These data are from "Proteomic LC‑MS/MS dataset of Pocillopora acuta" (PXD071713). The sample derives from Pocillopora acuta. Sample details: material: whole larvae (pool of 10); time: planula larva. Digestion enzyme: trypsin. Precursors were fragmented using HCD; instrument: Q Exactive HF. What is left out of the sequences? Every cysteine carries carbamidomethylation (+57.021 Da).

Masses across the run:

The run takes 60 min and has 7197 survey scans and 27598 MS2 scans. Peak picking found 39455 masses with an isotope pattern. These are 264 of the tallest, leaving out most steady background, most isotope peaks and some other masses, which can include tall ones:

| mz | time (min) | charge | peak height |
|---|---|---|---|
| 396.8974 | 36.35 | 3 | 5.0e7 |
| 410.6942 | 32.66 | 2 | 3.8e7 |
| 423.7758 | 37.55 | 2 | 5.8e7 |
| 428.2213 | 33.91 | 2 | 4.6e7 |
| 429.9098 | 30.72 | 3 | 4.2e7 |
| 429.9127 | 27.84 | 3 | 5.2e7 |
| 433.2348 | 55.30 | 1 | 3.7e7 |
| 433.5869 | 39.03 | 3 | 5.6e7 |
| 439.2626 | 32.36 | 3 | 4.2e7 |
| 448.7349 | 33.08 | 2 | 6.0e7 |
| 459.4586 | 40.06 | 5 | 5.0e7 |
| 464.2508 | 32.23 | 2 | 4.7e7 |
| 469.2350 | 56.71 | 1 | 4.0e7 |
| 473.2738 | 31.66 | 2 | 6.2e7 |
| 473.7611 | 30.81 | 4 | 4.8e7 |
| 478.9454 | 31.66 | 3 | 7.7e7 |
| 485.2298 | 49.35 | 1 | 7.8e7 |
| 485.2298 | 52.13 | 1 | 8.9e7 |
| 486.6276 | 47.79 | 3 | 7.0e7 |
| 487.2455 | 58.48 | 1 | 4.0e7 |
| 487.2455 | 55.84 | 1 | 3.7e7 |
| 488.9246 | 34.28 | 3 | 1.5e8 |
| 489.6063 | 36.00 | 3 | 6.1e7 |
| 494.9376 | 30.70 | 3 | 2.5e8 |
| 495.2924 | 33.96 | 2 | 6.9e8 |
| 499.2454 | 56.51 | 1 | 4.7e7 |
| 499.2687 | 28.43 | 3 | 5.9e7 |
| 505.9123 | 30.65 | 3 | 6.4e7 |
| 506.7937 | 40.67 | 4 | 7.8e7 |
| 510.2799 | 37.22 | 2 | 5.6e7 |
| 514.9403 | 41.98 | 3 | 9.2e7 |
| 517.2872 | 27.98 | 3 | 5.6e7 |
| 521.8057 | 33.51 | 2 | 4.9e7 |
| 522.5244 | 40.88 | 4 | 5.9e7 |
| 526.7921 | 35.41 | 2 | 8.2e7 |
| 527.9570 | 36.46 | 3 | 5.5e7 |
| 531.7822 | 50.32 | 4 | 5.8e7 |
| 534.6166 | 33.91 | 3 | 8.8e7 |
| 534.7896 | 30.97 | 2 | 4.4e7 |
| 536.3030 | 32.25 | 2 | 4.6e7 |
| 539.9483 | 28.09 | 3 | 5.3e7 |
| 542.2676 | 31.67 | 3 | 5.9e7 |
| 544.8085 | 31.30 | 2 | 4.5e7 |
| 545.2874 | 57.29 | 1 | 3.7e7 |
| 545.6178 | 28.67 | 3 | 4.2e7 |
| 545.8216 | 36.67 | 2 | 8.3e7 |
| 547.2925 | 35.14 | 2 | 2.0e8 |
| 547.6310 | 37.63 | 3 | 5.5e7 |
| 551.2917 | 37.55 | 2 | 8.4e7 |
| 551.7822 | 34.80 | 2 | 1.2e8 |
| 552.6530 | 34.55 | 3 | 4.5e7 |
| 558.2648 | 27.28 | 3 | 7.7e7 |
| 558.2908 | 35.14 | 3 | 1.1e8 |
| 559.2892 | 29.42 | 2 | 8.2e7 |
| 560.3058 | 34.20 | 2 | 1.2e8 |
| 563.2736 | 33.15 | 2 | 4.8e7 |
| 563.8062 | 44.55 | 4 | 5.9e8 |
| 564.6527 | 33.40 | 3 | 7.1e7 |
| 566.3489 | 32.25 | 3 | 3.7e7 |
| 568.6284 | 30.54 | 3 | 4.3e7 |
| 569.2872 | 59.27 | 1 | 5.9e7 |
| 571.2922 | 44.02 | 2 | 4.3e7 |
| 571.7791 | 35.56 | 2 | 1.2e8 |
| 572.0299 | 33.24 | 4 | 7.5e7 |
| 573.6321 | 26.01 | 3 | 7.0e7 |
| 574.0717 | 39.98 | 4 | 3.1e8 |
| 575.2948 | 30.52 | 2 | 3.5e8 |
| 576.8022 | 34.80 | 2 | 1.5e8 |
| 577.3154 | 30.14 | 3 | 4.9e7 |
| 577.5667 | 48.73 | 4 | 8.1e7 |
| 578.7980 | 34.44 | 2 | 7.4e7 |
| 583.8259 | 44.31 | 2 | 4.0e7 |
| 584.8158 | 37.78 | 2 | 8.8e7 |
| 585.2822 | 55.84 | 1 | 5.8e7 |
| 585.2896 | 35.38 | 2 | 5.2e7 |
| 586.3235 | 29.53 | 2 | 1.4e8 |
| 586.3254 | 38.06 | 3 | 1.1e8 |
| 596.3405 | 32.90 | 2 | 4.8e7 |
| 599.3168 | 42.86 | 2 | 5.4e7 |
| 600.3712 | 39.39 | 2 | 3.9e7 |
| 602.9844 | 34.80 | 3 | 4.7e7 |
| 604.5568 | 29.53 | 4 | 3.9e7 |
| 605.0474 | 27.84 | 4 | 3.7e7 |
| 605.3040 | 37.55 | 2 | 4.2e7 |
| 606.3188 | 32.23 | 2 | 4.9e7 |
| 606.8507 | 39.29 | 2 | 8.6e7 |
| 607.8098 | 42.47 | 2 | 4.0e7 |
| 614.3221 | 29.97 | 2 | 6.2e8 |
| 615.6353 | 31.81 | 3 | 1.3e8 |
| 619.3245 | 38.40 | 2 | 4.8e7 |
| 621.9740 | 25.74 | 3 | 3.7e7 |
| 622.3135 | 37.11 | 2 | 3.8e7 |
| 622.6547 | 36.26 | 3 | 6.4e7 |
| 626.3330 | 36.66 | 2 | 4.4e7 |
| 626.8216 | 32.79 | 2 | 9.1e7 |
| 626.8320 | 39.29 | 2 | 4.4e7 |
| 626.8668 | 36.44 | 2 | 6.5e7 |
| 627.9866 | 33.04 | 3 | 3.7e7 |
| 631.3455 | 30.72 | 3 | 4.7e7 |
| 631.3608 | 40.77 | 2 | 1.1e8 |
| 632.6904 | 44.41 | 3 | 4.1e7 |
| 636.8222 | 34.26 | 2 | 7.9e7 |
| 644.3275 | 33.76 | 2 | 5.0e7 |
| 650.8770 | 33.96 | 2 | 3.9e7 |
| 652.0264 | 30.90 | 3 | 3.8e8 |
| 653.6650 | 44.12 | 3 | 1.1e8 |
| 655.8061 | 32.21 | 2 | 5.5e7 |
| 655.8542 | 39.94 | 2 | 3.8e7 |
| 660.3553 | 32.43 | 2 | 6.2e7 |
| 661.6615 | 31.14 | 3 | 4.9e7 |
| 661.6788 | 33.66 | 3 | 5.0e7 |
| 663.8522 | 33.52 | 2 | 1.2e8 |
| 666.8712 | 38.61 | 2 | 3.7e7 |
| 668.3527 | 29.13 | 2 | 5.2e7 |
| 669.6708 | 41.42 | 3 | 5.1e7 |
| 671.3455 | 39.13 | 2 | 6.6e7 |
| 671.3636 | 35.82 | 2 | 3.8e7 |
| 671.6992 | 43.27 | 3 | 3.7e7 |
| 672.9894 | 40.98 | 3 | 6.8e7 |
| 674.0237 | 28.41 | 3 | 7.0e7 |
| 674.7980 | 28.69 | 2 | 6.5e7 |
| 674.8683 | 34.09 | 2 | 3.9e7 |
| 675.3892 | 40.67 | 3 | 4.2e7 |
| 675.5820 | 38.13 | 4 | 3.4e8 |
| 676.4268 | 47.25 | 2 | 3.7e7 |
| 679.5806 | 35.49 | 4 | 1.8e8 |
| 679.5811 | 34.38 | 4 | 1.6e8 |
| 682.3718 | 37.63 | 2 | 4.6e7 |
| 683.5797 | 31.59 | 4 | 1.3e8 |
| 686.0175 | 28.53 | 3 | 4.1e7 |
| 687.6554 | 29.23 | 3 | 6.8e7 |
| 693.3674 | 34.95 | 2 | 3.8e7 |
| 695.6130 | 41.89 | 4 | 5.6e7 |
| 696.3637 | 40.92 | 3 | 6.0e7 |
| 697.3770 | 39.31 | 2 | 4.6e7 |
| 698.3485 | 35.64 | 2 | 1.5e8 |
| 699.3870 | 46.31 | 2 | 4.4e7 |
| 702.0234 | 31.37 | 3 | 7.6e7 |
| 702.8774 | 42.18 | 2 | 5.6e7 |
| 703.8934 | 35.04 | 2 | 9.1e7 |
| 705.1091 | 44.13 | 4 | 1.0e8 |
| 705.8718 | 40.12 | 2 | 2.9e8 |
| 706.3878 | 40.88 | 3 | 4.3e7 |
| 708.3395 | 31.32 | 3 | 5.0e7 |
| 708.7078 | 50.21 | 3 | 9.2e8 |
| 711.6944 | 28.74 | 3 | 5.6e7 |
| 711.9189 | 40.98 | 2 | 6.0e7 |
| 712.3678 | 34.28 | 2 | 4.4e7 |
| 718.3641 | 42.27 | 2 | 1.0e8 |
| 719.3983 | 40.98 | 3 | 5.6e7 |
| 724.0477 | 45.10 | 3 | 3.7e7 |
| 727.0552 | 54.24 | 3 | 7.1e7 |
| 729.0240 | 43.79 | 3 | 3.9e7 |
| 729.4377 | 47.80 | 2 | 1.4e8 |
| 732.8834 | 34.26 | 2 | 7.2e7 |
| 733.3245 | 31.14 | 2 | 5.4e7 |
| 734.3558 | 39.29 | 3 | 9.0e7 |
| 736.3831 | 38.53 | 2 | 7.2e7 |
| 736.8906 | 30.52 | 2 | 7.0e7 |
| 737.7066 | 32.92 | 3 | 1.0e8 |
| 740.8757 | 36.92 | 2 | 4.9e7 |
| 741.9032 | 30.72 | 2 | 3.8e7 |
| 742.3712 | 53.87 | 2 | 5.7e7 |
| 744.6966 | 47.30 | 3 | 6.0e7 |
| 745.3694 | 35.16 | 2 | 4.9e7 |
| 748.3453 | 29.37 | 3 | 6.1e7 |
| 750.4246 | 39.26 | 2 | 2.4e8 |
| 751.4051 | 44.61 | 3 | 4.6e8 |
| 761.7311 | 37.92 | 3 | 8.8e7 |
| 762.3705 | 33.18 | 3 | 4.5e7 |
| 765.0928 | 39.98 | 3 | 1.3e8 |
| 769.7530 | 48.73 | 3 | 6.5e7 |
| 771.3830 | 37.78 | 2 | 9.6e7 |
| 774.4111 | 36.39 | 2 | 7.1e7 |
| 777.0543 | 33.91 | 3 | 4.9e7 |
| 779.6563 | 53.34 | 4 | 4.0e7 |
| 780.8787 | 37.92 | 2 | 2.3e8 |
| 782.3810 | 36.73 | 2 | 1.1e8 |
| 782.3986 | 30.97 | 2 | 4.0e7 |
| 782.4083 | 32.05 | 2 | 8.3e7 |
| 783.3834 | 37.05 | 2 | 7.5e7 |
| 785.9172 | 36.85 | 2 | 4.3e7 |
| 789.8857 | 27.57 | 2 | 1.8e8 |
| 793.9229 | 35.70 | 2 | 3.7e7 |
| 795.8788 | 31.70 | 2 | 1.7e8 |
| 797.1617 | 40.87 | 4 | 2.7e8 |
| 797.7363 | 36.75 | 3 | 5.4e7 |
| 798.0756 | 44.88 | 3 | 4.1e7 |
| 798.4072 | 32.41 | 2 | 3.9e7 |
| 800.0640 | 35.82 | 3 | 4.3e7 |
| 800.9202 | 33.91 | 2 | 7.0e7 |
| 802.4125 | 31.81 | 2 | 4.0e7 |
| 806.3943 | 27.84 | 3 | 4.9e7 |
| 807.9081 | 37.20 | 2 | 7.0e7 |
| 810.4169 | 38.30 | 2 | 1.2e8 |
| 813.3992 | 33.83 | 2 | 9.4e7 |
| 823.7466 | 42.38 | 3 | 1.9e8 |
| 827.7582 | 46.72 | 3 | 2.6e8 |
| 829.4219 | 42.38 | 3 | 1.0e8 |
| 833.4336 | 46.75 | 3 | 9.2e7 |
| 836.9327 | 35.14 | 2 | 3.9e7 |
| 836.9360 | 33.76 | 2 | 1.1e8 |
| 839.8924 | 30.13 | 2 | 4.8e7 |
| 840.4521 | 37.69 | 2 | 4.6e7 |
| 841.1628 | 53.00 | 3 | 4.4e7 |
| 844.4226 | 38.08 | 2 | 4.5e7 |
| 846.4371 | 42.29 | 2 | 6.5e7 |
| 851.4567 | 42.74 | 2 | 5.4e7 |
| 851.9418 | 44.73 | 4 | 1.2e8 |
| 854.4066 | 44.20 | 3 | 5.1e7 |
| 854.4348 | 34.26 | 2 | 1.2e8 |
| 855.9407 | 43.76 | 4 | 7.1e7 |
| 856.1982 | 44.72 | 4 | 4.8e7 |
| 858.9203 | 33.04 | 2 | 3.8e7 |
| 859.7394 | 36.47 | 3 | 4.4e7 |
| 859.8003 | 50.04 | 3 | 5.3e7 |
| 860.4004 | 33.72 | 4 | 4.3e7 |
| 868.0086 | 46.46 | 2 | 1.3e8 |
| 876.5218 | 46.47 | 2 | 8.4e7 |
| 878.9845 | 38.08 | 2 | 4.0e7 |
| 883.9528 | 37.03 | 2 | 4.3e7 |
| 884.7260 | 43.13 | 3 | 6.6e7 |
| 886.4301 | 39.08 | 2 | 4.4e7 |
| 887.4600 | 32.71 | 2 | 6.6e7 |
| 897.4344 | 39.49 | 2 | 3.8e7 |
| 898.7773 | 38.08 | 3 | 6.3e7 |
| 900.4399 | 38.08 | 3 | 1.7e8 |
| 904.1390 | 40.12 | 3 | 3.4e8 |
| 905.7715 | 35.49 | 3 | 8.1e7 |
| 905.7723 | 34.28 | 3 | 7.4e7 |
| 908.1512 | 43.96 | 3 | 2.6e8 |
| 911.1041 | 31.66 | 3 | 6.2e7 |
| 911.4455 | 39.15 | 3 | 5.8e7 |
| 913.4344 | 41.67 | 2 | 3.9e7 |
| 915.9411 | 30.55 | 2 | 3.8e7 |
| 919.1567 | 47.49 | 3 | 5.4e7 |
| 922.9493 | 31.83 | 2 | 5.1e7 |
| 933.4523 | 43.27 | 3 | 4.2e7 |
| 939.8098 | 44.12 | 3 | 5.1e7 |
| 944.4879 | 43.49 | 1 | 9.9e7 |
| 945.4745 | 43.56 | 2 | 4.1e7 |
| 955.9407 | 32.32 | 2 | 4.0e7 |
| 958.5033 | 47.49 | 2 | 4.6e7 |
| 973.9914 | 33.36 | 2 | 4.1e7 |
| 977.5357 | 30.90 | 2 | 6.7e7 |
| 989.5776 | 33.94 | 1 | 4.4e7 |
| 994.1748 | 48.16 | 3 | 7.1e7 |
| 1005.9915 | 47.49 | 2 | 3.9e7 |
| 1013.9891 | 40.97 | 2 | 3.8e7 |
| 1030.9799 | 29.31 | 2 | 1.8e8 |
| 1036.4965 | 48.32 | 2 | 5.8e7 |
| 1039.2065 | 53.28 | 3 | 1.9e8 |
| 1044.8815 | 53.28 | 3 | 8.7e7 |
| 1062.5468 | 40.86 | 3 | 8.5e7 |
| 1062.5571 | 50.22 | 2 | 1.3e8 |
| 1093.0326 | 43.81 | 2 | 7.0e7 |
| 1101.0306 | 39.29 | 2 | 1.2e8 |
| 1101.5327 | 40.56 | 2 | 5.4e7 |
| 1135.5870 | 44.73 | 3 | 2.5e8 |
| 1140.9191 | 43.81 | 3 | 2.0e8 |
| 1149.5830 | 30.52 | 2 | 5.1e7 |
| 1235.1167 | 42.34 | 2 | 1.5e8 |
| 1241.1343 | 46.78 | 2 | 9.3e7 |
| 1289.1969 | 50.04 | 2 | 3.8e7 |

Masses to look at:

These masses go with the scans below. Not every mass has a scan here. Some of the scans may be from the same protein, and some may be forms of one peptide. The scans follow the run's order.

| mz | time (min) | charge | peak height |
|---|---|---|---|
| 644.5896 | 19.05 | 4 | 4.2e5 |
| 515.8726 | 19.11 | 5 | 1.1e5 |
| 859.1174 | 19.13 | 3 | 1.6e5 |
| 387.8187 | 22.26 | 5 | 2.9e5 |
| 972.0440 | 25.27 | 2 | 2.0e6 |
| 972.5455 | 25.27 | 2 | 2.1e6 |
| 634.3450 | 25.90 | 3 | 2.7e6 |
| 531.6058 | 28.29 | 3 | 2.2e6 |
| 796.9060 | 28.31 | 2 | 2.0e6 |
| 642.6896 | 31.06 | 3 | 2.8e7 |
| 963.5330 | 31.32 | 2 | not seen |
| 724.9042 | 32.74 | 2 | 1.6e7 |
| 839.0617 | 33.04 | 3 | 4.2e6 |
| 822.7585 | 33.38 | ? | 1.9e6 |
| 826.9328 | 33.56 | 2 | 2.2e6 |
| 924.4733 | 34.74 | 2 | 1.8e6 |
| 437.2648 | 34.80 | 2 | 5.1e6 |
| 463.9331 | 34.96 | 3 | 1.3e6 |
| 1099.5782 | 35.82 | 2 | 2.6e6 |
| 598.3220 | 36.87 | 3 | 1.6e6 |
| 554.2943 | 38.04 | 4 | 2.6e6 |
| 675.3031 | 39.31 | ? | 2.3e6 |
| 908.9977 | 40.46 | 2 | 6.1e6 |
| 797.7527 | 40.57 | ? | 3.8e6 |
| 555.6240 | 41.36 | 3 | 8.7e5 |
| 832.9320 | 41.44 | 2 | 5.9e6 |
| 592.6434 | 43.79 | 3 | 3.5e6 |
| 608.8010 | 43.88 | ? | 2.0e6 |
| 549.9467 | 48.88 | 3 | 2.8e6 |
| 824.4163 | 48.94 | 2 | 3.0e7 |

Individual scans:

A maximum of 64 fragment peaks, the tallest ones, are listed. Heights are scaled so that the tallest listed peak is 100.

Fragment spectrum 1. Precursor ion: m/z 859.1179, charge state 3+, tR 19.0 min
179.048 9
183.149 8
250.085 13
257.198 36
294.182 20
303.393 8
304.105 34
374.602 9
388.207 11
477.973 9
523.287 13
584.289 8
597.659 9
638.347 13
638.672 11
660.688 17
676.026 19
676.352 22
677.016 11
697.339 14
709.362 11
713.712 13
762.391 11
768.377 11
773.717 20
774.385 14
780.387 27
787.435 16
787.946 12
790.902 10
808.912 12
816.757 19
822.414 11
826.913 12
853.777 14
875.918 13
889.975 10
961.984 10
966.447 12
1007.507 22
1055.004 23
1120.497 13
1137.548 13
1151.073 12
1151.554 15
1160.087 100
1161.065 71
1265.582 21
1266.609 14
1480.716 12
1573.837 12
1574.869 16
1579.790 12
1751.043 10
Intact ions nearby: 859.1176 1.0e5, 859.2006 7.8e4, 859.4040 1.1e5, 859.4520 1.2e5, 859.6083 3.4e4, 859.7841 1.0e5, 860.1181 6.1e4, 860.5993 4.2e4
Shortlist:
* KKPINANTEVSKEENIQETQFK | probable
Fragment ions:
* 257.20 = b2
* 294.18 = y2
* 523.29 = y4
* 697.34 = y11²⁺
* 762.39 = y6-H2O
* 773.72 = y20³⁺
* 780.39 = y6
* 889.98 = b16-NH3²⁺
* 1007.51 = y8
* 1055.00 = y18²⁺
* 1151.07 = y20-H2O²⁺
* 1151.55 = y20-NH3²⁺
* 1160.09 = y20²⁺
* 1265.58 = y10
* 1480.72 = y12
* 1579.79 = y13

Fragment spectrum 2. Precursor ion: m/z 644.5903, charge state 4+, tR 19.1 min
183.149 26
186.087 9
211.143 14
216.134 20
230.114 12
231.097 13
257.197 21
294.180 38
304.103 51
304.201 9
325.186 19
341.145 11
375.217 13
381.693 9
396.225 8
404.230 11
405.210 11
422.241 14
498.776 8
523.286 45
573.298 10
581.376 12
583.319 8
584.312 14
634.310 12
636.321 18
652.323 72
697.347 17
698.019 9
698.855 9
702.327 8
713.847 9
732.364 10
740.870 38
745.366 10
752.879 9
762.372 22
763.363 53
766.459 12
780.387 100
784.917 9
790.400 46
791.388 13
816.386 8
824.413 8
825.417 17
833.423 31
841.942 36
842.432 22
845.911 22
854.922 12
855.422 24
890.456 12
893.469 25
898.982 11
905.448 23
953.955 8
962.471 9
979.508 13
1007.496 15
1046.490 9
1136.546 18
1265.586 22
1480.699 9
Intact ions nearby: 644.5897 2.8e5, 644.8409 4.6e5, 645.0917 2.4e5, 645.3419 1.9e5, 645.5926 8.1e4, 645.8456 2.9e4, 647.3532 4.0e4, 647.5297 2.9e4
The same neutral mass as scan 1, in a different charge state and at about the same time. Recurring here: that scan's b2, y2, y4, y6, y8, y10, y11²⁺ and y12.
Shortlist:
* KKPINANTEVSKEENIQETQFK | confident
Fragment ions:
* 183.15 = internal PI-CO
* 186.09 = internal NA
* 211.14 = internal PI
* 216.13 = internal SK
* 230.11 = internal TQ
* 231.10 = internal TE
* 257.20 = b2
* 294.18 = y2
* 325.19 = internal PIN
* 375.22 = b7-NH3²⁺
* 381.69 = y6-H2O²⁺
* 396.23 = internal PINA
* 404.23 = y3-H2O
* 405.21 = y3-NH3
* 422.24 = y3
* 498.78 = b9²⁺
* 523.29 = y4
* 581.38 = b5
* 583.32 = b11-NH3²⁺
* 634.31 = y5-H2O
* 652.32 = y5
* 697.35 = y11²⁺
* 732.36 = y12-NH3²⁺
* 740.87 = y12²⁺
* 762.37 = y6-H2O
* 763.36 = y6-NH3
* 766.46 = b7
* 780.39 = y6
* 784.92 = b14²⁺
* 790.40 = y13²⁺
* 833.42 = b15-NH3²⁺
* 841.94 = b15²⁺
* 845.91 = y14-H2O²⁺
* 854.92 = y14²⁺
* 855.42 = y14²⁺ M+1
* 893.47 = y7
* 905.45 = y15²⁺
* 953.96 = y16-NH3²⁺
* 962.47 = y16²⁺
* 979.51 = b9-NH3
* 1007.50 = y8
* 1046.49 = y18-NH3²⁺
* 1136.55 = y9
* 1265.59 = y10
* 1480.70 = y12

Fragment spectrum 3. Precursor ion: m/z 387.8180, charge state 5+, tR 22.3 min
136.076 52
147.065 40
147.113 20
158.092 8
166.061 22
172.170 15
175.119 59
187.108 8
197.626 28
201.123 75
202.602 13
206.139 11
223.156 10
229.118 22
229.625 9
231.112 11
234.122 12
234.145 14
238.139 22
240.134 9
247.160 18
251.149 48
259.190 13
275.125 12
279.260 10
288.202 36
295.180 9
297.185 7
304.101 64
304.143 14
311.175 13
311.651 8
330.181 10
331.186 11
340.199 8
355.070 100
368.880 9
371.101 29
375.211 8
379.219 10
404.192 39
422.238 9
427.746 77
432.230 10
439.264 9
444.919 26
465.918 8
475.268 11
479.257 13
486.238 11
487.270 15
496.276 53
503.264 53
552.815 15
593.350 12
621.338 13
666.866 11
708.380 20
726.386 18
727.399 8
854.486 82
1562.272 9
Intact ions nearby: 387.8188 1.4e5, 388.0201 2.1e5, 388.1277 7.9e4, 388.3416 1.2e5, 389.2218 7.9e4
Shortlist:
* KQM[+15.9949]VVDILHPGRPNVSK as its M+1 isotope | confident
Fragment ions:
* 147.11 = y1
* 202.60 = b3²⁺
* 234.15 = y2
* 240.13 = b2-NH3
* 331.19 = y9³⁺
* 340.20 = b3-CH4SO
* 368.88 = y10³⁺
* 379.22 = y7²⁺
* 404.19 = b3
* 427.75 = y8²⁺
* 439.26 = b4-CH4SO
* 444.92 = y12³⁺
* 475.27 = a4
* 486.24 = b4-NH3
* 487.27 = y9-H2O²⁺
* 496.28 = y9²⁺
* 503.26 = b4
* 552.82 = y10²⁺
* 666.87 = y12²⁺
* 854.49 = y8

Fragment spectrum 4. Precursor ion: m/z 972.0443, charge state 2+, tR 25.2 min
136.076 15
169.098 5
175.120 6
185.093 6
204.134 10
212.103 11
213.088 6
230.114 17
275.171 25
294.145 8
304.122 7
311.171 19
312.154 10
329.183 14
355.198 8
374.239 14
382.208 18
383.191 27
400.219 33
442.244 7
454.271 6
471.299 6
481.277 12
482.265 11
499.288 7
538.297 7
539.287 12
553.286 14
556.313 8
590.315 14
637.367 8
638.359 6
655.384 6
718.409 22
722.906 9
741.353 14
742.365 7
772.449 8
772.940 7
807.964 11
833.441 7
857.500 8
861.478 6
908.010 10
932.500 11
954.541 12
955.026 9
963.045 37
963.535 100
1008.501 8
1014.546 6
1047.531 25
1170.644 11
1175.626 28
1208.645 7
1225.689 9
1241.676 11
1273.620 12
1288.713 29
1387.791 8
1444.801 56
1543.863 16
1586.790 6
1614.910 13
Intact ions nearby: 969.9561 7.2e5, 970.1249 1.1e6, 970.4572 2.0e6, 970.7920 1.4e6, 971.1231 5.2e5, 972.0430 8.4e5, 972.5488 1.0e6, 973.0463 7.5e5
Shortlist:
* QTVAVGVIKDVDKSEVAGK | confident
Fragment ions:
* 204.13 = y2
* 212.10 = b2-H2O
* 213.09 = b2-NH3
* 230.11 = b2
* 275.17 = y3
* 311.17 = b3-H2O
* 312.15 = b3-NH3
* 329.18 = b3
* 374.24 = y4
* 382.21 = b4-H2O
* 383.19 = b4-NH3
* 400.22 = b4
* 481.28 = b5-H2O
* 482.27 = b5-NH3
* 499.29 = b5
* 538.30 = b6-H2O
* 539.29 = b6-NH3
* 556.31 = b6
* 590.32 = y6
* 637.37 = b7-H2O
* 638.36 = b7-NH3
* 655.38 = b7
* 718.41 = y7
* 722.91 = y14²⁺
* 772.45 = y15²⁺
* 807.96 = y16²⁺
* 833.44 = y8
* 857.50 = y17²⁺
* 861.48 = b17-H2O²⁺
* 908.01 = y18²⁺
* 932.50 = y9
* 963.05 = precursor-H2O²⁺
* 963.54 = precursor-NH3²⁺
* 1047.53 = y10
* 1175.63 = y11
* 1208.65 = b12-NH3
* 1225.69 = b12
* 1288.71 = y12
* 1387.79 = y13
* 1444.80 = y14
* 1543.86 = y15
* 1614.91 = y16

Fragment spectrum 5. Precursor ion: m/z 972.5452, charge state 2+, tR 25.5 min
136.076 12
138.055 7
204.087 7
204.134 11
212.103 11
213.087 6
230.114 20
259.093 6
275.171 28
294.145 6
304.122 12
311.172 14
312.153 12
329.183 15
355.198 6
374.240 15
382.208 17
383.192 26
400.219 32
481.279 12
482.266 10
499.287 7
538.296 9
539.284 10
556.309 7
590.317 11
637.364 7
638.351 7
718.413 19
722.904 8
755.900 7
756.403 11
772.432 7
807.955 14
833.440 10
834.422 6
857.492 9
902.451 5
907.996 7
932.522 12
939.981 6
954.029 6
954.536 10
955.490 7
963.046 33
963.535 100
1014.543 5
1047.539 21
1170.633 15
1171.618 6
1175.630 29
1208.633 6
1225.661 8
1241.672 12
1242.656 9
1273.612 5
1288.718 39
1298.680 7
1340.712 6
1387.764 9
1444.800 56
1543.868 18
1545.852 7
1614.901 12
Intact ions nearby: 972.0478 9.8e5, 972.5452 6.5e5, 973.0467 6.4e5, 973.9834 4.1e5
Shortlist:
* QTVAVGVIKDVDKSEVAGK as its M+1 isotope | confident
Fragment ions:
* 204.13 = y2
* 212.10 = b2-H2O
* 213.09 = b2-NH3
* 230.11 = b2
* 275.17 = y3
* 311.17 = b3-H2O
* 312.15 = b3-NH3
* 329.18 = b3
* 374.24 = y4
* 382.21 = b4-H2O
* 383.19 = b4-NH3
* 400.22 = b4
* 481.28 = b5-H2O
* 482.27 = b5-NH3
* 499.29 = b5
* 538.30 = b6-H2O
* 539.28 = b6-NH3
* 556.31 = b6
* 590.32 = y6
* 637.36 = b7-H2O
* 638.35 = b7-NH3
* 718.41 = y7
* 722.90 = y14²⁺
* 772.43 = y15²⁺
* 807.96 = y16²⁺
* 833.44 = y8
* 857.49 = y17²⁺
* 963.05 = precursor-H2O²⁺
* 963.54 = precursor-NH3²⁺
* 1047.54 = y10
* 1175.63 = y11
* 1225.66 = b12
* 1288.72 = y12
* 1387.76 = y13
* 1444.80 = y14
* 1543.87 = y15
* 1614.90 = y16

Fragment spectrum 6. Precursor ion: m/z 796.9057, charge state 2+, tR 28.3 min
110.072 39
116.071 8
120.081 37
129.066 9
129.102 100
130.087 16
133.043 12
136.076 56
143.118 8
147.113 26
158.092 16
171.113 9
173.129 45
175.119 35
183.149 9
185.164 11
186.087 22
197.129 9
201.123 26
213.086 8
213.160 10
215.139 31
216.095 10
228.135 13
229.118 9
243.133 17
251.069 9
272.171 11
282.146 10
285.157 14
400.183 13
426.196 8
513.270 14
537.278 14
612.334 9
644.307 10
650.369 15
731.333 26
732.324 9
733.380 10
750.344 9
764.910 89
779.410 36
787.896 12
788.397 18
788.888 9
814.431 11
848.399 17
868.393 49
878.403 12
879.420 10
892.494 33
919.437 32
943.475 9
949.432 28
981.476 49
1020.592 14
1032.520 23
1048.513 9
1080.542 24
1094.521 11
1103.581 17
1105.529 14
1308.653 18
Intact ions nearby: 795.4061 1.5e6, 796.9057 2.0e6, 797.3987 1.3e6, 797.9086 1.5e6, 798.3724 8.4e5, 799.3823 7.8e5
Shortlist:
* NAVDLVLHSEENPR | confident
Fragment ions:
* 110.07 = imm. H
* 158.09 = a2
* 175.12 = y1
* 186.09 = b2
* 272.17 = y2
* 285.16 = b3
* 400.18 = b4
* 513.27 = b5
* 612.33 = b6
* 644.31 = y5
* 731.33 = y6
* 787.90 = precursor-H2O²⁺
* 788.40 = precursor-NH3²⁺
* 868.39 = y7
* 981.48 = y8
* 1080.54 = y9
* 1308.65 = y11

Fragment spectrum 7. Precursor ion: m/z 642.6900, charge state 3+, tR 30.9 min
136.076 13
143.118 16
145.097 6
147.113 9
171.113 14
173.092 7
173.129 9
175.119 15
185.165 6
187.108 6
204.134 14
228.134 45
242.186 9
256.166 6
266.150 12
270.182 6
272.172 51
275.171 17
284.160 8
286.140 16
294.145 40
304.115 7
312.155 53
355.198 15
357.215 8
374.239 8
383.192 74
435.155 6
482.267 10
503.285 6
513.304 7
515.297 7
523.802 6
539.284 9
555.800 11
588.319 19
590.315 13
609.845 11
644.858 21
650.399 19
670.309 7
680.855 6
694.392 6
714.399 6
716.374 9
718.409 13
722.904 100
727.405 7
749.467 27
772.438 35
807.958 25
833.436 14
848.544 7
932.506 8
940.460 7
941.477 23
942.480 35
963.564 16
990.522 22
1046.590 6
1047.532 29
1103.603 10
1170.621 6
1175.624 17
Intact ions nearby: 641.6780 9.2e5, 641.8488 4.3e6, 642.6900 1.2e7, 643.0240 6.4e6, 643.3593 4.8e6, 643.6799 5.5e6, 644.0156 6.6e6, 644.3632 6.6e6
Against scan 4, this peptide measures about 17.03 Da lighter. Shared peaks include scan 4's y7, y8, y9, y10, y11, y14²⁺, y15²⁺ and y16²⁺. Shifted by that mass: that scan's b3 to 312.16, b4 to 383.19, b6 to 539.28.
Shortlist:
* [-17.0265]-QTVAVGVIKDVDKSEVAGK | confident
Fragment ions:
* 143.12 = internal VA-CO
* 147.11 = y1
* 171.11 = internal VA
* 187.11 = y2-NH3
* 204.13 = y2
* 228.13 = internal AVG
* 242.19 = internal IK
* 256.17 = internal VGV
* 270.18 = internal VAV
* 275.17 = y3
* 284.16 = a3
* 294.15 = b3-H2O
* 312.16 = b3
* 355.20 = a4
* 357.22 = y4-NH3
* 374.24 = y4
* 383.19 = b4
* 503.29 = y5
* 539.28 = b6
* 588.32 = y11²⁺
* 590.32 = y6
* 644.86 = y12²⁺
* 694.39 = y13²⁺
* 714.40 = y14-NH3²⁺
* 718.41 = y7
* 722.90 = y14²⁺
* 772.44 = y15²⁺
* 807.96 = y16²⁺
* 833.44 = y8
* 932.51 = y9
* 1047.53 = y10
* 1175.62 = y11

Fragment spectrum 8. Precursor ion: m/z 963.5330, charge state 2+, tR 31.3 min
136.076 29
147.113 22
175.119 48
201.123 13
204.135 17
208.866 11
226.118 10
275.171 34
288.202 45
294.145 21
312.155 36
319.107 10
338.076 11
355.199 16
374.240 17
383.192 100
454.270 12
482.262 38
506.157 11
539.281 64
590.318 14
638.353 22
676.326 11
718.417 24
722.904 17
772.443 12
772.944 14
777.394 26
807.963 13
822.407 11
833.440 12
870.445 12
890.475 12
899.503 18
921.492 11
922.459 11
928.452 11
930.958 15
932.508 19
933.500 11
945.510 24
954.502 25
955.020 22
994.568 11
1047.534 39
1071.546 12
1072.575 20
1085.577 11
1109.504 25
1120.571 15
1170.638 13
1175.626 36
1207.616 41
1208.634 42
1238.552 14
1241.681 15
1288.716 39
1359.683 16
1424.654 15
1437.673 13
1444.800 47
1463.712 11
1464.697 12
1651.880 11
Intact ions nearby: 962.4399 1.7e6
The same neutral mass as scan 7, in a different charge state and at about the same time. Recurring here: that scan's y7, y8, y9, y10, y11, y14²⁺, y15²⁺ and y16²⁺.
Shortlist:
* [-17.0265]-QTVAVGVIKDVDKSEVAGK | confident
Fragment ions:
* 147.11 = y1
* 201.12 = internal TV
* 204.14 = y2
* 275.17 = y3
* 294.15 = b3-H2O
* 312.16 = b3
* 355.20 = a4
* 374.24 = y4
* 383.19 = b4
* 454.27 = a5
* 482.26 = b5
* 539.28 = b6
* 590.32 = y6
* 638.35 = b7
* 718.42 = y7
* 722.90 = y14²⁺
* 772.44 = y15²⁺
* 772.94 = y15²⁺ M+1
* 807.96 = y16²⁺
* 833.44 = y8
* 890.48 = b18²⁺
* 899.50 = y18-NH3²⁺
* 932.51 = y9
* 955.02 = precursor-NH3²⁺
* 994.57 = b10
* 1047.53 = y10
* 1175.63 = y11
* 1288.72 = y12
* 1444.80 = y14
* 1651.88 = b16

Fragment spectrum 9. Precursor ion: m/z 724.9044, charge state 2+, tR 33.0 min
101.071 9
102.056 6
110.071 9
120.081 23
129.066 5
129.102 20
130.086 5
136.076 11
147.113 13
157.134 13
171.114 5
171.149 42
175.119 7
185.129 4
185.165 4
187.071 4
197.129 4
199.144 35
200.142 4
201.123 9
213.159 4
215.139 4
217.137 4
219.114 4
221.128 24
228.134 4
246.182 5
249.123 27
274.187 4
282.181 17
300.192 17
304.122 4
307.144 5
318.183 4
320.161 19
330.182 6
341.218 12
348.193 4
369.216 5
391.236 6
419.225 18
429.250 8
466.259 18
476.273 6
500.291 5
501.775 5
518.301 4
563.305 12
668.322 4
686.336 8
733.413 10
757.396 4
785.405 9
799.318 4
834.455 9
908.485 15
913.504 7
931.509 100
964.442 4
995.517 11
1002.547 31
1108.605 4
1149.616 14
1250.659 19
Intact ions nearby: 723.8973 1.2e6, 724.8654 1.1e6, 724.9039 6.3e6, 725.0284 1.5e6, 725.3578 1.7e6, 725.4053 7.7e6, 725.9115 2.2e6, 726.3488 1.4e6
Shortlist:
* VVTFAPTGLSTEVK | confident
Fragment ions:
* 102.06 = imm. E
* 120.08 = imm. F
* 129.10 = y1-H2O
* 130.09 = y1-NH3
* 147.11 = y1
* 171.11 = internal GL
* 171.15 = a2
* 199.14 = b2
* 201.12 = internal VT
* 219.11 = internal FA
* 221.13 = internal TF-CO
* 246.18 = y2
* 249.12 = internal TF
* 282.18 = b3-H2O
* 300.19 = b3
* 320.16 = internal TFA
* 330.18 = internal VTF-H2O
* 348.19 = internal VTF
* 369.22 = internal PTGL
* 429.25 = b4-H2O
* 466.26 = y9²⁺
* 476.27 = y4
* 500.29 = b5-H2O
* 501.78 = y10²⁺
* 518.30 = b5
* 563.31 = y5
* 733.41 = y7
* 834.46 = y8
* 913.50 = y9-H2O
* 931.51 = y9
* 1002.55 = y10
* 1149.62 = y11
* 1250.66 = y12

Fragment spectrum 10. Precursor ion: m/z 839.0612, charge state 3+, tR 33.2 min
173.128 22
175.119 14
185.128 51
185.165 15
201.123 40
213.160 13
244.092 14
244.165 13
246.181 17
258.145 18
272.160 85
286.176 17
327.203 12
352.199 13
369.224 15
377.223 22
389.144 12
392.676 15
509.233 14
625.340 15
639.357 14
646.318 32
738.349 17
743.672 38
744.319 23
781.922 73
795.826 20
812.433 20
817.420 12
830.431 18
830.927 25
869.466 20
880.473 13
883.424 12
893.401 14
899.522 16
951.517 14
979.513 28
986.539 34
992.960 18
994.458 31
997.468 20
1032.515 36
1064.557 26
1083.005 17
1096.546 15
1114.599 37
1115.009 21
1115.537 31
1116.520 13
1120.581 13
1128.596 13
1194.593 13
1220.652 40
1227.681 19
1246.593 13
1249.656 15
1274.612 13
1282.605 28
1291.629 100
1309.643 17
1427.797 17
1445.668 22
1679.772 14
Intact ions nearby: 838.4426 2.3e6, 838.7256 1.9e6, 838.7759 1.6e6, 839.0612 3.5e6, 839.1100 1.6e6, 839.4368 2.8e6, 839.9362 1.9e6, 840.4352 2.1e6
Shortlist:
* AITPM[+15.9949]GTFPHYGEVNEDYVMVK as its M+1 isotope | probable
Fragment ions:
* 185.13 = b2
* 246.18 = y2
* 286.18 = b3
* 377.22 = y3
* 639.36 = y5
* 743.67 = y19³⁺
* 883.42 = y7
* 992.96 = y17²⁺
* 997.47 = y8
* 1083.01 = y19-CH4SO²⁺
* 1096.55 = y9
* 1115.01 = y19²⁺
* 1282.61 = y11
* 1445.67 = y12
* 1679.77 = y14

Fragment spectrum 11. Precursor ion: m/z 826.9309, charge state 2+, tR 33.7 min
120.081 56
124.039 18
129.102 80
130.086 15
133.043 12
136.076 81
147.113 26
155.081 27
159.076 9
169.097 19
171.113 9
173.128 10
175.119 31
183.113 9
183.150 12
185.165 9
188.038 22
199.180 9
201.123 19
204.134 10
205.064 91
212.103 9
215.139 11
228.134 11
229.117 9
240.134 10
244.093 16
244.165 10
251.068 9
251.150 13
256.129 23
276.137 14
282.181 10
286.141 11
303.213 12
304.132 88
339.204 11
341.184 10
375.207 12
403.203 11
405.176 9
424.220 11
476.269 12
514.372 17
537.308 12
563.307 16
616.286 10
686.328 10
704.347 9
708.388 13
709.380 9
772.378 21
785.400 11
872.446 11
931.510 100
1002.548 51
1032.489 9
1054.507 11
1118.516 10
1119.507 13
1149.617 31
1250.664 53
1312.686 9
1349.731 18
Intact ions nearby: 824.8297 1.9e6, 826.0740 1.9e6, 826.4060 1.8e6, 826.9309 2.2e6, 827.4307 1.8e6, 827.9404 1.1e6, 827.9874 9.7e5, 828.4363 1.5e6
Relative to scan 9, the neutral mass is about 204.05 Da heavier. Shared peaks include that scan's y1, y4, y5, y9, y10, y11 and y12. Shifted by that mass: that scan's b2 to 403.20 (b4 here).
Shortlist:
* GM[+15.9949]VVTFAPTGLSTEVK | confident
Fragment ions:
* 120.08 = imm. F
* 129.10 = y1-H2O
* 130.09 = y1-NH3
* 147.11 = y1
* 159.08 = internal TG
* 169.10 = internal AP
* 171.11 = internal GL
* 173.13 = internal VT-CO
* 183.11 = internal VT-H2O
* 201.12 = internal VT
* 205.06 = b2
* 229.12 = internal EV
* 240.13 = b3-CH4SO
* 256.13 = internal PTG
* 276.14 = a3
* 304.13 = b3
* 339.20 = b4-CH4SO
* 375.21 = a4
* 403.20 = b4
* 476.27 = y4
* 563.31 = y5
* 704.35 = b7-H2O
* 931.51 = y9
* 1002.55 = y10
* 1149.62 = y11
* 1250.66 = y12
* 1349.73 = y13

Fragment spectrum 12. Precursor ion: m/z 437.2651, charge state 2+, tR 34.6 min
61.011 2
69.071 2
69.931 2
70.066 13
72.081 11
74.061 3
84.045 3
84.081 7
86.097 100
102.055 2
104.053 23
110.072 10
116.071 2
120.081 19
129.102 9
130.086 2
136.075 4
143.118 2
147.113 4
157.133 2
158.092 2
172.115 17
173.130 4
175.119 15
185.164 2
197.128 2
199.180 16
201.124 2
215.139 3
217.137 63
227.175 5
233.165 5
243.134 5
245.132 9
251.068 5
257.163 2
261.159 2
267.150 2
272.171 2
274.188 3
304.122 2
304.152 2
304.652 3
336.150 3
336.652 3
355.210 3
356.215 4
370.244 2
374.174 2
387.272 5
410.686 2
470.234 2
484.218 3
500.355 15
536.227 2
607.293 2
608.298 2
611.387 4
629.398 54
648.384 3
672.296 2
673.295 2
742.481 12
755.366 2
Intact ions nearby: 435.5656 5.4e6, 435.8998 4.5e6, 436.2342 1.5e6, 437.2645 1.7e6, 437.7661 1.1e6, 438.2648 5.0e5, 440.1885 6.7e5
Shortlist:
* MIELLVR | confident
Fragment ions:
* 72.08 = imm. V
* 84.05 = imm. E-H2O
* 86.10 = imm. L/I
* 102.06 = imm. E
* 104.05 = imm. M
* 158.09 = y1-NH3
* 175.12 = y1
* 199.18 = internal LL-CO
* 215.14 = internal IE-CO
* 217.14 = a2
* 227.18 = internal LL
* 243.13 = internal IE
* 245.13 = b2
* 257.16 = y2-NH3
* 274.19 = y2
* 356.22 = internal IEL
* 370.24 = y3-NH3
* 374.17 = b3
* 387.27 = y3
* 500.36 = y4
* 611.39 = y5-H2O
* 629.40 = y5
* 742.48 = y6

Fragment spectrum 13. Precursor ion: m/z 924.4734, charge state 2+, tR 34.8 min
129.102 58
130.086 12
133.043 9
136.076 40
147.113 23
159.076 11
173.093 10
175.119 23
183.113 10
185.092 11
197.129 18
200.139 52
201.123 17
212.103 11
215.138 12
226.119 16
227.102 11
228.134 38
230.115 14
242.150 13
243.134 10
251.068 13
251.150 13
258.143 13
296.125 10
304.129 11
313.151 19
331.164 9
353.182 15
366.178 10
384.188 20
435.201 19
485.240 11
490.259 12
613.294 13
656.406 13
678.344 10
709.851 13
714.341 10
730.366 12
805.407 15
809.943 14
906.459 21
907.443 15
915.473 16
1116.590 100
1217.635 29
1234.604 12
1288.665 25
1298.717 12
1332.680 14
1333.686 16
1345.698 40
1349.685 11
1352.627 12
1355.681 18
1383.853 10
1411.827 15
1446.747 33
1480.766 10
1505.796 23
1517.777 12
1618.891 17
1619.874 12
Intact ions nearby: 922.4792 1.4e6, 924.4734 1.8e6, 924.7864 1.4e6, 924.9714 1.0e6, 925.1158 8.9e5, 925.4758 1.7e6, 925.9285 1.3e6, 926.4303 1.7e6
Shortlist:
* SAATATGATPLTSLDDLSR | confident
Fragment ions:
* 159.08 = b2
* 175.12 = y1
* 212.10 = b3-H2O
* 230.12 = b3
* 313.15 = b4-H2O
* 331.16 = b4
* 384.19 = b5-H2O
* 485.24 = b6-H2O
* 490.26 = y4
* 613.29 = b8-H2O
* 714.34 = b9-H2O
* 805.41 = y7
* 906.46 = y8
* 915.47 = precursor-H2O²⁺
* 1116.59 = y10
* 1217.64 = y11
* 1288.67 = y12
* 1345.70 = y13
* 1446.75 = y14
* 1517.78 = y15

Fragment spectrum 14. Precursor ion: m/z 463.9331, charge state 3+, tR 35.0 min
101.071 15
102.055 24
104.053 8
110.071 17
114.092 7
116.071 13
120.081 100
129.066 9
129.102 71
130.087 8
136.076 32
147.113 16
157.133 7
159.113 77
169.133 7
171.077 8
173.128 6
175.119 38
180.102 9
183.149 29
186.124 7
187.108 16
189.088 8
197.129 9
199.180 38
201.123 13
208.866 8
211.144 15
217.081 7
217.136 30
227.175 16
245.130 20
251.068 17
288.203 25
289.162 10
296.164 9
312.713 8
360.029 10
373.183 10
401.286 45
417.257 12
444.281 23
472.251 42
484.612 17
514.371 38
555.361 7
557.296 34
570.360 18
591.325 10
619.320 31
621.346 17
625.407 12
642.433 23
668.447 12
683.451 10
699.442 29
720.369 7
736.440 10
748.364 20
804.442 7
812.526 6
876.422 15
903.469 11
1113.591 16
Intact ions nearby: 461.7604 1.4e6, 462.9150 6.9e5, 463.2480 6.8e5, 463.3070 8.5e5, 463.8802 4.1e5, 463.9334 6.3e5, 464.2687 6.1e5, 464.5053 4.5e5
Shortlist:
* SREVFEQLLLR | confident
Fragment ions:
* 101.07 = imm. Q
* 102.06 = imm. E
* 120.08 = imm. F
* 175.12 = y1
* 288.20 = y2
* 373.18 = b3
* 401.29 = y3
* 472.25 = b4
* 514.37 = y4
* 591.33 = a5
* 619.32 = b5
* 625.41 = y5-NH3
* 642.43 = y5
* 720.37 = a6
* 748.36 = b6
* 876.42 = b7

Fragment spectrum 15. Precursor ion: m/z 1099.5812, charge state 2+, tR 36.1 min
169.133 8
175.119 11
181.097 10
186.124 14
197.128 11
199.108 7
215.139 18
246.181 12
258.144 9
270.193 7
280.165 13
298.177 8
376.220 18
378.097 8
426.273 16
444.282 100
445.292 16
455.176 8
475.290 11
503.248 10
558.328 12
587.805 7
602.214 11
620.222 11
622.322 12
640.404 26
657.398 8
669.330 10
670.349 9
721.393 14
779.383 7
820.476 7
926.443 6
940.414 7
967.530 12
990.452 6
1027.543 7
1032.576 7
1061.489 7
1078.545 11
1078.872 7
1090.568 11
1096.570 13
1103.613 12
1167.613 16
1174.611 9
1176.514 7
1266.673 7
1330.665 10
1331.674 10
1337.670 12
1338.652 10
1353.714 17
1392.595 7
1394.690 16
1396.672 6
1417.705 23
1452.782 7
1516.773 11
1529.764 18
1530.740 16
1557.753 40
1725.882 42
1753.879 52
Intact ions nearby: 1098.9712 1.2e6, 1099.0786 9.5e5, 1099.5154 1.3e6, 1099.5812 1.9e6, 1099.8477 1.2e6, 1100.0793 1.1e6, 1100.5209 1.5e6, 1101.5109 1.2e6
Shortlist:
* RIPVSVTCNFYGYPVPTVK as its M+1 isotope | probable
Fragment ions:
* 246.18 = y2
* 270.19 = b2
* 280.17 = internal VPT-H2O
* 298.18 = internal VPT
* 426.27 = y4-H2O
* 444.28 = y4
* 587.81 = b10²⁺
* 640.40 = y6
* 779.38 = b13²⁺
* 1027.54 = b9
* 1090.57 = precursor-NH3²⁺
* 1174.61 = b10
* 1337.67 = b11
* 1394.69 = b12
* 1529.76 = a13
* 1557.75 = b13
* 1725.88 = a15
* 1753.88 = b15

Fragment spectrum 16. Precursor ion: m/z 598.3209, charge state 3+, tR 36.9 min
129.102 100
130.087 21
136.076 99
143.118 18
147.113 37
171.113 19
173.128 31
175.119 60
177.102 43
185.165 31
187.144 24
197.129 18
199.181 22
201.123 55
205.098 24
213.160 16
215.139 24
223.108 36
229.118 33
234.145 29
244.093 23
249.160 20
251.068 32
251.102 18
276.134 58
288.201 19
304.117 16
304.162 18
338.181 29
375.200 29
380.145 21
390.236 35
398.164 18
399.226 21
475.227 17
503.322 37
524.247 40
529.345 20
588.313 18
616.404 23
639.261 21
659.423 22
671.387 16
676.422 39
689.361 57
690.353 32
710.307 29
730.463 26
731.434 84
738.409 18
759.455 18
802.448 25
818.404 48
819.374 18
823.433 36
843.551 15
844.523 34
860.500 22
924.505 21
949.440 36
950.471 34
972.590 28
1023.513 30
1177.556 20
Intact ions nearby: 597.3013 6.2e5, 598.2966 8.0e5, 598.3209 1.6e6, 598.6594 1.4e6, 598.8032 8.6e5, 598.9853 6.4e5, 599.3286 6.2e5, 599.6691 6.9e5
Shortlist:
* KVFAQDEMIDIIGVSK | confident
Fragment ions:
* 129.10 = y1-H2O
* 130.09 = y1-NH3
* 147.11 = y1
* 234.15 = y2
* 390.24 = y4
* 399.23 = internal DIIG
* 475.23 = b8²⁺
* 503.32 = y5
* 616.40 = y6
* 689.36 = b6
* 731.43 = y7
* 818.40 = b7
* 844.52 = y8
* 949.44 = b8
* 1177.56 = b10

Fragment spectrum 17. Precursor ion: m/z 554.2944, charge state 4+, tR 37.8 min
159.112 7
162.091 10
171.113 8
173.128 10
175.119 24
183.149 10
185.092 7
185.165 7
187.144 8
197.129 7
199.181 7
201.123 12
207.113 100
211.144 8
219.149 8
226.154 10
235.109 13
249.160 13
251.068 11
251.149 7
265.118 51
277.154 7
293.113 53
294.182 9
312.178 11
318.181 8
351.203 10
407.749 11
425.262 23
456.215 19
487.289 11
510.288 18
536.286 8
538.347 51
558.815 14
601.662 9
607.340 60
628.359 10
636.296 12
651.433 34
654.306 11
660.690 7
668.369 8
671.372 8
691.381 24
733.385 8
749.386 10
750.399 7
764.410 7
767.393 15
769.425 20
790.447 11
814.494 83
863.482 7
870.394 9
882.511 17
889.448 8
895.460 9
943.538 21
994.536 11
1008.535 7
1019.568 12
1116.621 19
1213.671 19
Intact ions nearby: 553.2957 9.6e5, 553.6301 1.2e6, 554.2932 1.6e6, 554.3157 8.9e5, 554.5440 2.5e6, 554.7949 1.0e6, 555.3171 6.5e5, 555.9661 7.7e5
Shortlist:
* SFPKDDPTLPPHLTAFVGFK | probable
Fragment ions:
* 207.11 = a2
* 235.11 = b2
* 277.15 = y2-NH3
* 294.18 = y2
* 318.18 = internal AFV
* 351.20 = y3
* 510.29 = y9²⁺
* 558.82 = y10²⁺
* 607.34 = y11²⁺
* 654.31 = internal PKDDPT
* 660.69 = y18³⁺
* 769.43 = y7
* 870.39 = b8-H2O
* 882.51 = y8
* 1019.57 = y9
* 1116.62 = y10
* 1213.67 = y11

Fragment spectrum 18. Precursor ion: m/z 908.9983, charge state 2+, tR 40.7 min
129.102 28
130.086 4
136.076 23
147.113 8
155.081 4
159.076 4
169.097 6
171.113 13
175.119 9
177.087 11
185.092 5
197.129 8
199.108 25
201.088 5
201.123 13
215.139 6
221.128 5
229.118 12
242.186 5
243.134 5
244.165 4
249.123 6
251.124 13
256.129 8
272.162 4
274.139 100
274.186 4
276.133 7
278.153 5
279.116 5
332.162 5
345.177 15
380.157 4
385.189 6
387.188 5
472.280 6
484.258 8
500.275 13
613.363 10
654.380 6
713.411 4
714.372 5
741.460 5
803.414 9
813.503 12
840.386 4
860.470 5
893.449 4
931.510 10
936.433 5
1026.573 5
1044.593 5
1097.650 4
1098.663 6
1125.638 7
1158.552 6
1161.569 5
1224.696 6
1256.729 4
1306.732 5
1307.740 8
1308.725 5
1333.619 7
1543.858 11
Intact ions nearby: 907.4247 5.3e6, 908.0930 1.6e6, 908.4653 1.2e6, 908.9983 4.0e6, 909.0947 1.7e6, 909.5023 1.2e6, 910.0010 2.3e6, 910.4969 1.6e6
Shortlist:
* VETGILKPGMVVTFAPTG | confident
Fragment ions:
* 155.08 = internal PG
* 159.08 = y2-H2O
* 169.10 = internal AP
* 171.11 = internal GI
* 177.09 = y2
* 199.11 = internal PT
* 201.12 = a2
* 221.13 = internal TF-CO
* 229.12 = b2
* 242.19 = internal LK
* 249.12 = internal TF
* 256.13 = y3-H2O
* 272.16 = internal TGI
* 274.14 = y3
* 345.18 = y4
* 385.19 = internal PGMV
* 387.19 = b4
* 472.28 = a5
* 484.26 = internal PGMVV
* 500.28 = b5
* 613.36 = b6
* 654.38 = b13-H2O²⁺
* 741.46 = b7
* 1026.57 = b10
* 1125.64 = b11
* 1224.70 = b12
* 1307.74 = b13-H2O
* 1308.73 = b13-NH3
* 1543.86 = b15

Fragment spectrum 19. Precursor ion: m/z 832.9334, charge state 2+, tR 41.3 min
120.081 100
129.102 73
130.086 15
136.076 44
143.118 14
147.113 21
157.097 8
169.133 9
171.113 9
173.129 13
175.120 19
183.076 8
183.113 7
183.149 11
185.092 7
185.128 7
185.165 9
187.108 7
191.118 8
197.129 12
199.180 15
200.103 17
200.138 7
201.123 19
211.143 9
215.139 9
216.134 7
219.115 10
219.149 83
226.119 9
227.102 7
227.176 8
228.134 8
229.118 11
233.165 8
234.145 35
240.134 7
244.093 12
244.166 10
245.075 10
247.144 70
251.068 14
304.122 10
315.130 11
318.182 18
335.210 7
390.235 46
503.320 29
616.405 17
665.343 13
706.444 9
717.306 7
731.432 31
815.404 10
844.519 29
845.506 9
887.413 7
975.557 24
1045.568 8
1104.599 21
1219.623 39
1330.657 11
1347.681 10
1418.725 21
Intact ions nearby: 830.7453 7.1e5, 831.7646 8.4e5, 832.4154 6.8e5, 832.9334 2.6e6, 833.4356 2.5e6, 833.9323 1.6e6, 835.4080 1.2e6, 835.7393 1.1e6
Relative to scan 16, this peptide measures about 128.09 Da lighter. Recurring here: scan 16's y1, y2, y4, y5, y6, y7 and y8.
Shortlist:
* VFAQDEMIDIIGVSK | confident
Fragment ions:
* 120.08 = imm. F
* 129.10 = y1-H2O
* 130.09 = y1-NH3
* 143.12 = internal IG-CO
* 147.11 = y1
* 157.10 = internal GV
* 171.11 = internal IG
* 187.11 = internal VS
* 191.12 = internal FA-CO
* 199.18 = internal II-CO
* 200.10 = internal AQ
* 201.12 = internal ID-CO
* 216.13 = y2-H2O
* 219.12 = internal FA
* 219.15 = a2
* 227.18 = internal II
* 229.12 = internal ID
* 234.15 = y2
* 244.09 = internal QD
* 245.08 = internal DE
* 247.14 = b2
* 315.13 = internal AQD
* 318.18 = b3
* 390.24 = y4
* 503.32 = y5
* 616.41 = y6
* 665.34 = y12-H2O²⁺
* 731.43 = y7
* 844.52 = y8
* 975.56 = y9
* 1104.60 = y10
* 1219.62 = y11
* 1330.66 = y12-NH3
* 1347.68 = y12
* 1418.73 = y13

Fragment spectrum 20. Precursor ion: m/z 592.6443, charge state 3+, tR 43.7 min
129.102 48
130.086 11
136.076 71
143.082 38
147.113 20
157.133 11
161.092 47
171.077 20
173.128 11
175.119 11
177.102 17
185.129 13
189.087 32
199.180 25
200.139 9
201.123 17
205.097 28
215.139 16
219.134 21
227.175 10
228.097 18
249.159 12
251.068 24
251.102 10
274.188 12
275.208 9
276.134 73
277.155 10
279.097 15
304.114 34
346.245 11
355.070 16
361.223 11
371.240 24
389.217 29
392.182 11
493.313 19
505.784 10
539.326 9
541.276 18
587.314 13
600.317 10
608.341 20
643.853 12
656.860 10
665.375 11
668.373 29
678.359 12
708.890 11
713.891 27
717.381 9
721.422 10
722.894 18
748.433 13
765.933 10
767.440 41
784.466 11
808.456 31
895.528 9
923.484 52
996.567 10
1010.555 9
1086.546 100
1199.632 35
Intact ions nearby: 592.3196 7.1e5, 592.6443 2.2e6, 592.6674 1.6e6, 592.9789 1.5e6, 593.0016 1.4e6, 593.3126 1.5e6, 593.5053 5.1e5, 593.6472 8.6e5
Shortlist:
* STGFALIYDSLDFAKK | confident
Fragment ions:
* 129.10 = y1-H2O
* 130.09 = y1-NH3
* 136.08 = imm. Y
* 147.11 = y1
* 161.09 = a2
* 171.08 = b2-H2O
* 189.09 = b2
* 228.10 = b3-H2O
* 275.21 = y2
* 276.13 = internal GFA
* 346.25 = y3
* 389.22 = internal GFAL
* 392.18 = internal IYD
* 493.31 = y4
* 600.32 = y10²⁺
* 608.34 = y5
* 656.86 = y11²⁺
* 721.42 = y6
* 808.46 = y7
* 923.48 = y8
* 1086.55 = y9
* 1199.63 = y10

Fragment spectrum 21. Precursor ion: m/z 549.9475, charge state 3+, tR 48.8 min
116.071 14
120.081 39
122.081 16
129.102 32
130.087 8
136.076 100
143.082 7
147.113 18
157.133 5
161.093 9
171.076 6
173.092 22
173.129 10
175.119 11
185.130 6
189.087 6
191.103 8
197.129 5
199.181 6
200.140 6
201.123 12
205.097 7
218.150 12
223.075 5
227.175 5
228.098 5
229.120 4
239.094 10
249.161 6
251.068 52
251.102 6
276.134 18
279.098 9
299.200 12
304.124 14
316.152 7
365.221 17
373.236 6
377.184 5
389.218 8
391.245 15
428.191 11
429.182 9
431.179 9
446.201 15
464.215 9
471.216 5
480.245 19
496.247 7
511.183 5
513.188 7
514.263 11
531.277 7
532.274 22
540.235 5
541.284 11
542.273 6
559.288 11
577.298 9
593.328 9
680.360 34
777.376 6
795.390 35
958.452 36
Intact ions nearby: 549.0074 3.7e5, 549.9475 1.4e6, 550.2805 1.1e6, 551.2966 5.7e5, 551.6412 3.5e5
Compared with scan 20, the neutral mass is about 128.09 Da lighter. Recurring here: that scan's b2 and y1. Moved by the same mass: scan 20's y3 to 218.15 (y2 here), y4 to 365.22 (y3 here), y5 to 480.25 (y4 here), y6 to 593.33 (y5 here), y7 to 680.36 (y6 here).
Shortlist:
* STGFALIYDSLDFAK | confident
Fragment ions:
* 120.08 = imm. F
* 129.10 = y1-H2O
* 130.09 = y1-NH3
* 136.08 = imm. Y
* 147.11 = y1
* 157.13 = internal AL-CO
* 161.09 = a2
* 171.08 = b2-H2O
* 185.13 = internal AL
* 189.09 = b2
* 199.18 = internal LI-CO
* 200.14 = y2-H2O
* 201.12 = y2-NH3
* 205.10 = internal GF
* 218.15 = y2
* 227.18 = internal LI
* 228.10 = b3-H2O
* 229.12 = internal LD
* 251.10 = internal YD-CO
* 276.13 = internal GFA
* 279.10 = internal YD
* 316.15 = internal DSL
* 365.22 = y3
* 377.18 = internal TGFA
* 389.22 = internal GFAL
* 431.18 = internal DSLD
* 446.20 = b5-H2O
* 464.22 = b5
* 471.22 = y8-NH3²⁺
* 480.25 = y4
* 559.29 = b6-H2O
* 577.30 = b6
* 593.33 = y5
* 680.36 = y6
* 777.38 = y7-H2O
* 795.39 = y7
* 958.45 = y8

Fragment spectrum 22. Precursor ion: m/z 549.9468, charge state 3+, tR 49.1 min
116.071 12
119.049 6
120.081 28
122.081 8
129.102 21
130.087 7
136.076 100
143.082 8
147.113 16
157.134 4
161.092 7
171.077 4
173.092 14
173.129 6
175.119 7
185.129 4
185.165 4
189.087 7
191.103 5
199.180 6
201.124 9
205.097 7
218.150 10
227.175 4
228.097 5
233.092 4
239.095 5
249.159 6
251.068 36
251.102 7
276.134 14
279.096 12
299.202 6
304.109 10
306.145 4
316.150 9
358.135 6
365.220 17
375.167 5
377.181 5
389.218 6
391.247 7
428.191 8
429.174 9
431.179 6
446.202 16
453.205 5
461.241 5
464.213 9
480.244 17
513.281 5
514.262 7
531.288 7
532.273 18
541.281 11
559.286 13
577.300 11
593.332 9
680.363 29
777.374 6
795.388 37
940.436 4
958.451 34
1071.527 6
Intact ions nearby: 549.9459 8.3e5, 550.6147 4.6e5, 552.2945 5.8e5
The same precursor as scan 21 and at about the same time. Recurring here: scan 21's y1, y2, y3, y4, y5, y6, y7 and y8.
Shortlist:
* STGFALIYDSLDFAK | confident
Fragment ions:
* 120.08 = imm. F
* 129.10 = y1-H2O
* 130.09 = y1-NH3
* 136.08 = imm. Y
* 147.11 = y1
* 157.13 = internal AL-CO
* 161.09 = a2
* 171.08 = b2-H2O
* 185.13 = internal AL
* 189.09 = b2
* 199.18 = internal LI-CO
* 201.12 = y2-NH3
* 205.10 = internal GF
* 218.15 = y2
* 227.18 = internal LI
* 228.10 = b3-H2O
* 251.10 = internal YD-CO
* 276.13 = internal GFA
* 279.10 = internal YD
* 306.15 = internal TGF
* 316.15 = internal DSL
* 365.22 = y3
* 375.17 = b4-H2O
* 377.18 = internal TGFA
* 389.22 = internal GFAL
* 431.18 = internal DSLD
* 446.20 = b5-H2O
* 464.21 = b5
* 480.24 = y4
* 559.29 = b6-H2O
* 577.30 = b6
* 593.33 = y5
* 680.36 = y6
* 777.37 = y7-H2O
* 795.39 = y7
* 940.44 = y8-H2O
* 958.45 = y8
* 1071.53 = y9

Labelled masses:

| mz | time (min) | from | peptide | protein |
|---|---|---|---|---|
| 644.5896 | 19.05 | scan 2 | KKPINANTEVSKEENIQETQFK | Uncharacterized protein (A0AAU9WNB8) |
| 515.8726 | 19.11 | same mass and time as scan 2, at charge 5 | KKPINANTEVSKEENIQETQFK | Uncharacterized protein (A0AAU9WNB8) |
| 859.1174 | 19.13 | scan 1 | KKPINANTEVSKEENIQETQFK | Uncharacterized protein (A0AAU9WNB8) |
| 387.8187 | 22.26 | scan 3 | KQM[+15.9949]VVDILHPGRPNVSK as its M+1 isotope | 40S ribosomal protein S24 (A0A3M6UFV7) |
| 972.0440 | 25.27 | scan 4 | QTVAVGVIKDVDKSEVAGK | EF1-alpha |
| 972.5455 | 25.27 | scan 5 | QTVAVGVIKDVDKSEVAGK as its M+1 isotope | EF1-alpha |
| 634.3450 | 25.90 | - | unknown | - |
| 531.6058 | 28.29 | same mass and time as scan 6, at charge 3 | NAVDLVLHSEENPR | Large proline-rich protein BAG6 (A0AAU9VM23) |
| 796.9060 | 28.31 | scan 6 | NAVDLVLHSEENPR | Large proline-rich protein BAG6 (A0AAU9VM23) |
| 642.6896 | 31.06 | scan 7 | [-17.0265]-QTVAVGVIKDVDKSEVAGK | EF1-alpha |
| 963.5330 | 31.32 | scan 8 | [-17.0265]-QTVAVGVIKDVDKSEVAGK | EF1-alpha |
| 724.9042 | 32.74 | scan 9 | VVTFAPTGLSTEVK | EF1-alpha |
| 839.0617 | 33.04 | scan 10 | AITPM[+15.9949]GTFPHYGEVNEDYVMVK as its M+1 isotope | 60S ribosomal protein L3 (A0A3M6TAM5) |
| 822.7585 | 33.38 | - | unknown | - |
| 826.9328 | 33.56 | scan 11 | GM[+15.9949]VVTFAPTGLSTEVK | EF1-alpha |
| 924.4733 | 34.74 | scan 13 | SAATATGATPLTSLDDLSR | Large proline-rich protein BAG6 (A0AAU9VM23) |
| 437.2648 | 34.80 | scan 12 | MIELLVR | Uncharacterized protein (A0AAU9WNB8) |
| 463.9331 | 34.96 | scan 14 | SREVFEQLLLR | Large proline-rich protein BAG6 (A0AAU9VM23) |
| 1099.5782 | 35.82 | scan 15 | RIPVSVTCNFYGYPVPTVK as its M+1 isotope | Uncharacterized protein (A0AAU9WNB8) |
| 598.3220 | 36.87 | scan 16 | KVFAQDEMIDIIGVSK | 60S ribosomal protein L3 (A0A3M6TAM5) |
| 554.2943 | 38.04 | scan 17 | SFPKDDPTLPPHLTAFVGFK | 60S ribosomal protein L3 (A0A3M6TAM5) |
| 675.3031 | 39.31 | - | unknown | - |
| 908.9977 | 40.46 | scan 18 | VETGILKPGMVVTFAPTG | EF1-alpha |
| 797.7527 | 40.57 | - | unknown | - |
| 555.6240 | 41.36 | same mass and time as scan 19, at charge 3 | VFAQDEMIDIIGVSK | 60S ribosomal protein L3 (A0A3M6TAM5) |
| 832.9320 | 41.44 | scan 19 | VFAQDEMIDIIGVSK | 60S ribosomal protein L3 (A0A3M6TAM5) |
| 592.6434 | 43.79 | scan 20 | STGFALIYDSLDFAKK | 40S ribosomal protein S24 (A0A3M6UFV7) |
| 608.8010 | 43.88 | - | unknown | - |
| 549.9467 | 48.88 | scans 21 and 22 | STGFALIYDSLDFAK | 40S ribosomal protein S24 (A0A3M6UFV7) |
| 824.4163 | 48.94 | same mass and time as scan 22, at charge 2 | STGFALIYDSLDFAK | 40S ribosomal protein S24 (A0A3M6UFV7) |

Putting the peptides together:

- Scans 1, 2, 12 and 15: 3 peptides of Uncharacterized protein (PMEA_00008413, A0AAU9WNB8, Pocillopora meandrina). These scans cover residues 407-413, 434-452 and 642-663 of its 823 residues.
- Scans 3, 20, 21 and 22: 3 peptides of 40S ribosomal protein S24 (pdam_00007948, A0A3M6UFV7, Pocillopora damicornis). These scans cover residues 22-38 and 70-85 of its 132 residues.
- Scans 4, 5, 7, 8, 9, 11 and 18: 4 peptides of Elongation factor 1-alpha (EF1-alpha, Q2V085, Pocillopora damicornis). These scans cover residues 267-290 and 431-449 of its 462 residues.
- Scans 6, 13 and 14: 3 peptides of Large proline-rich protein BAG6 (PMEA_00010947, A0AAU9VM23, Pocillopora meandrina). These scans cover residues 866-879, 931-941 and 1114-1132 of its 1181 residues.
- Scans 10, 16, 17 and 19: 4 peptides of 60S ribosomal protein L3 (pdam_00011824, A0A3M6TAM5, Pocillopora damicornis). These scans cover residues 43-62, 222-237 and 326-347 of its 418 residues.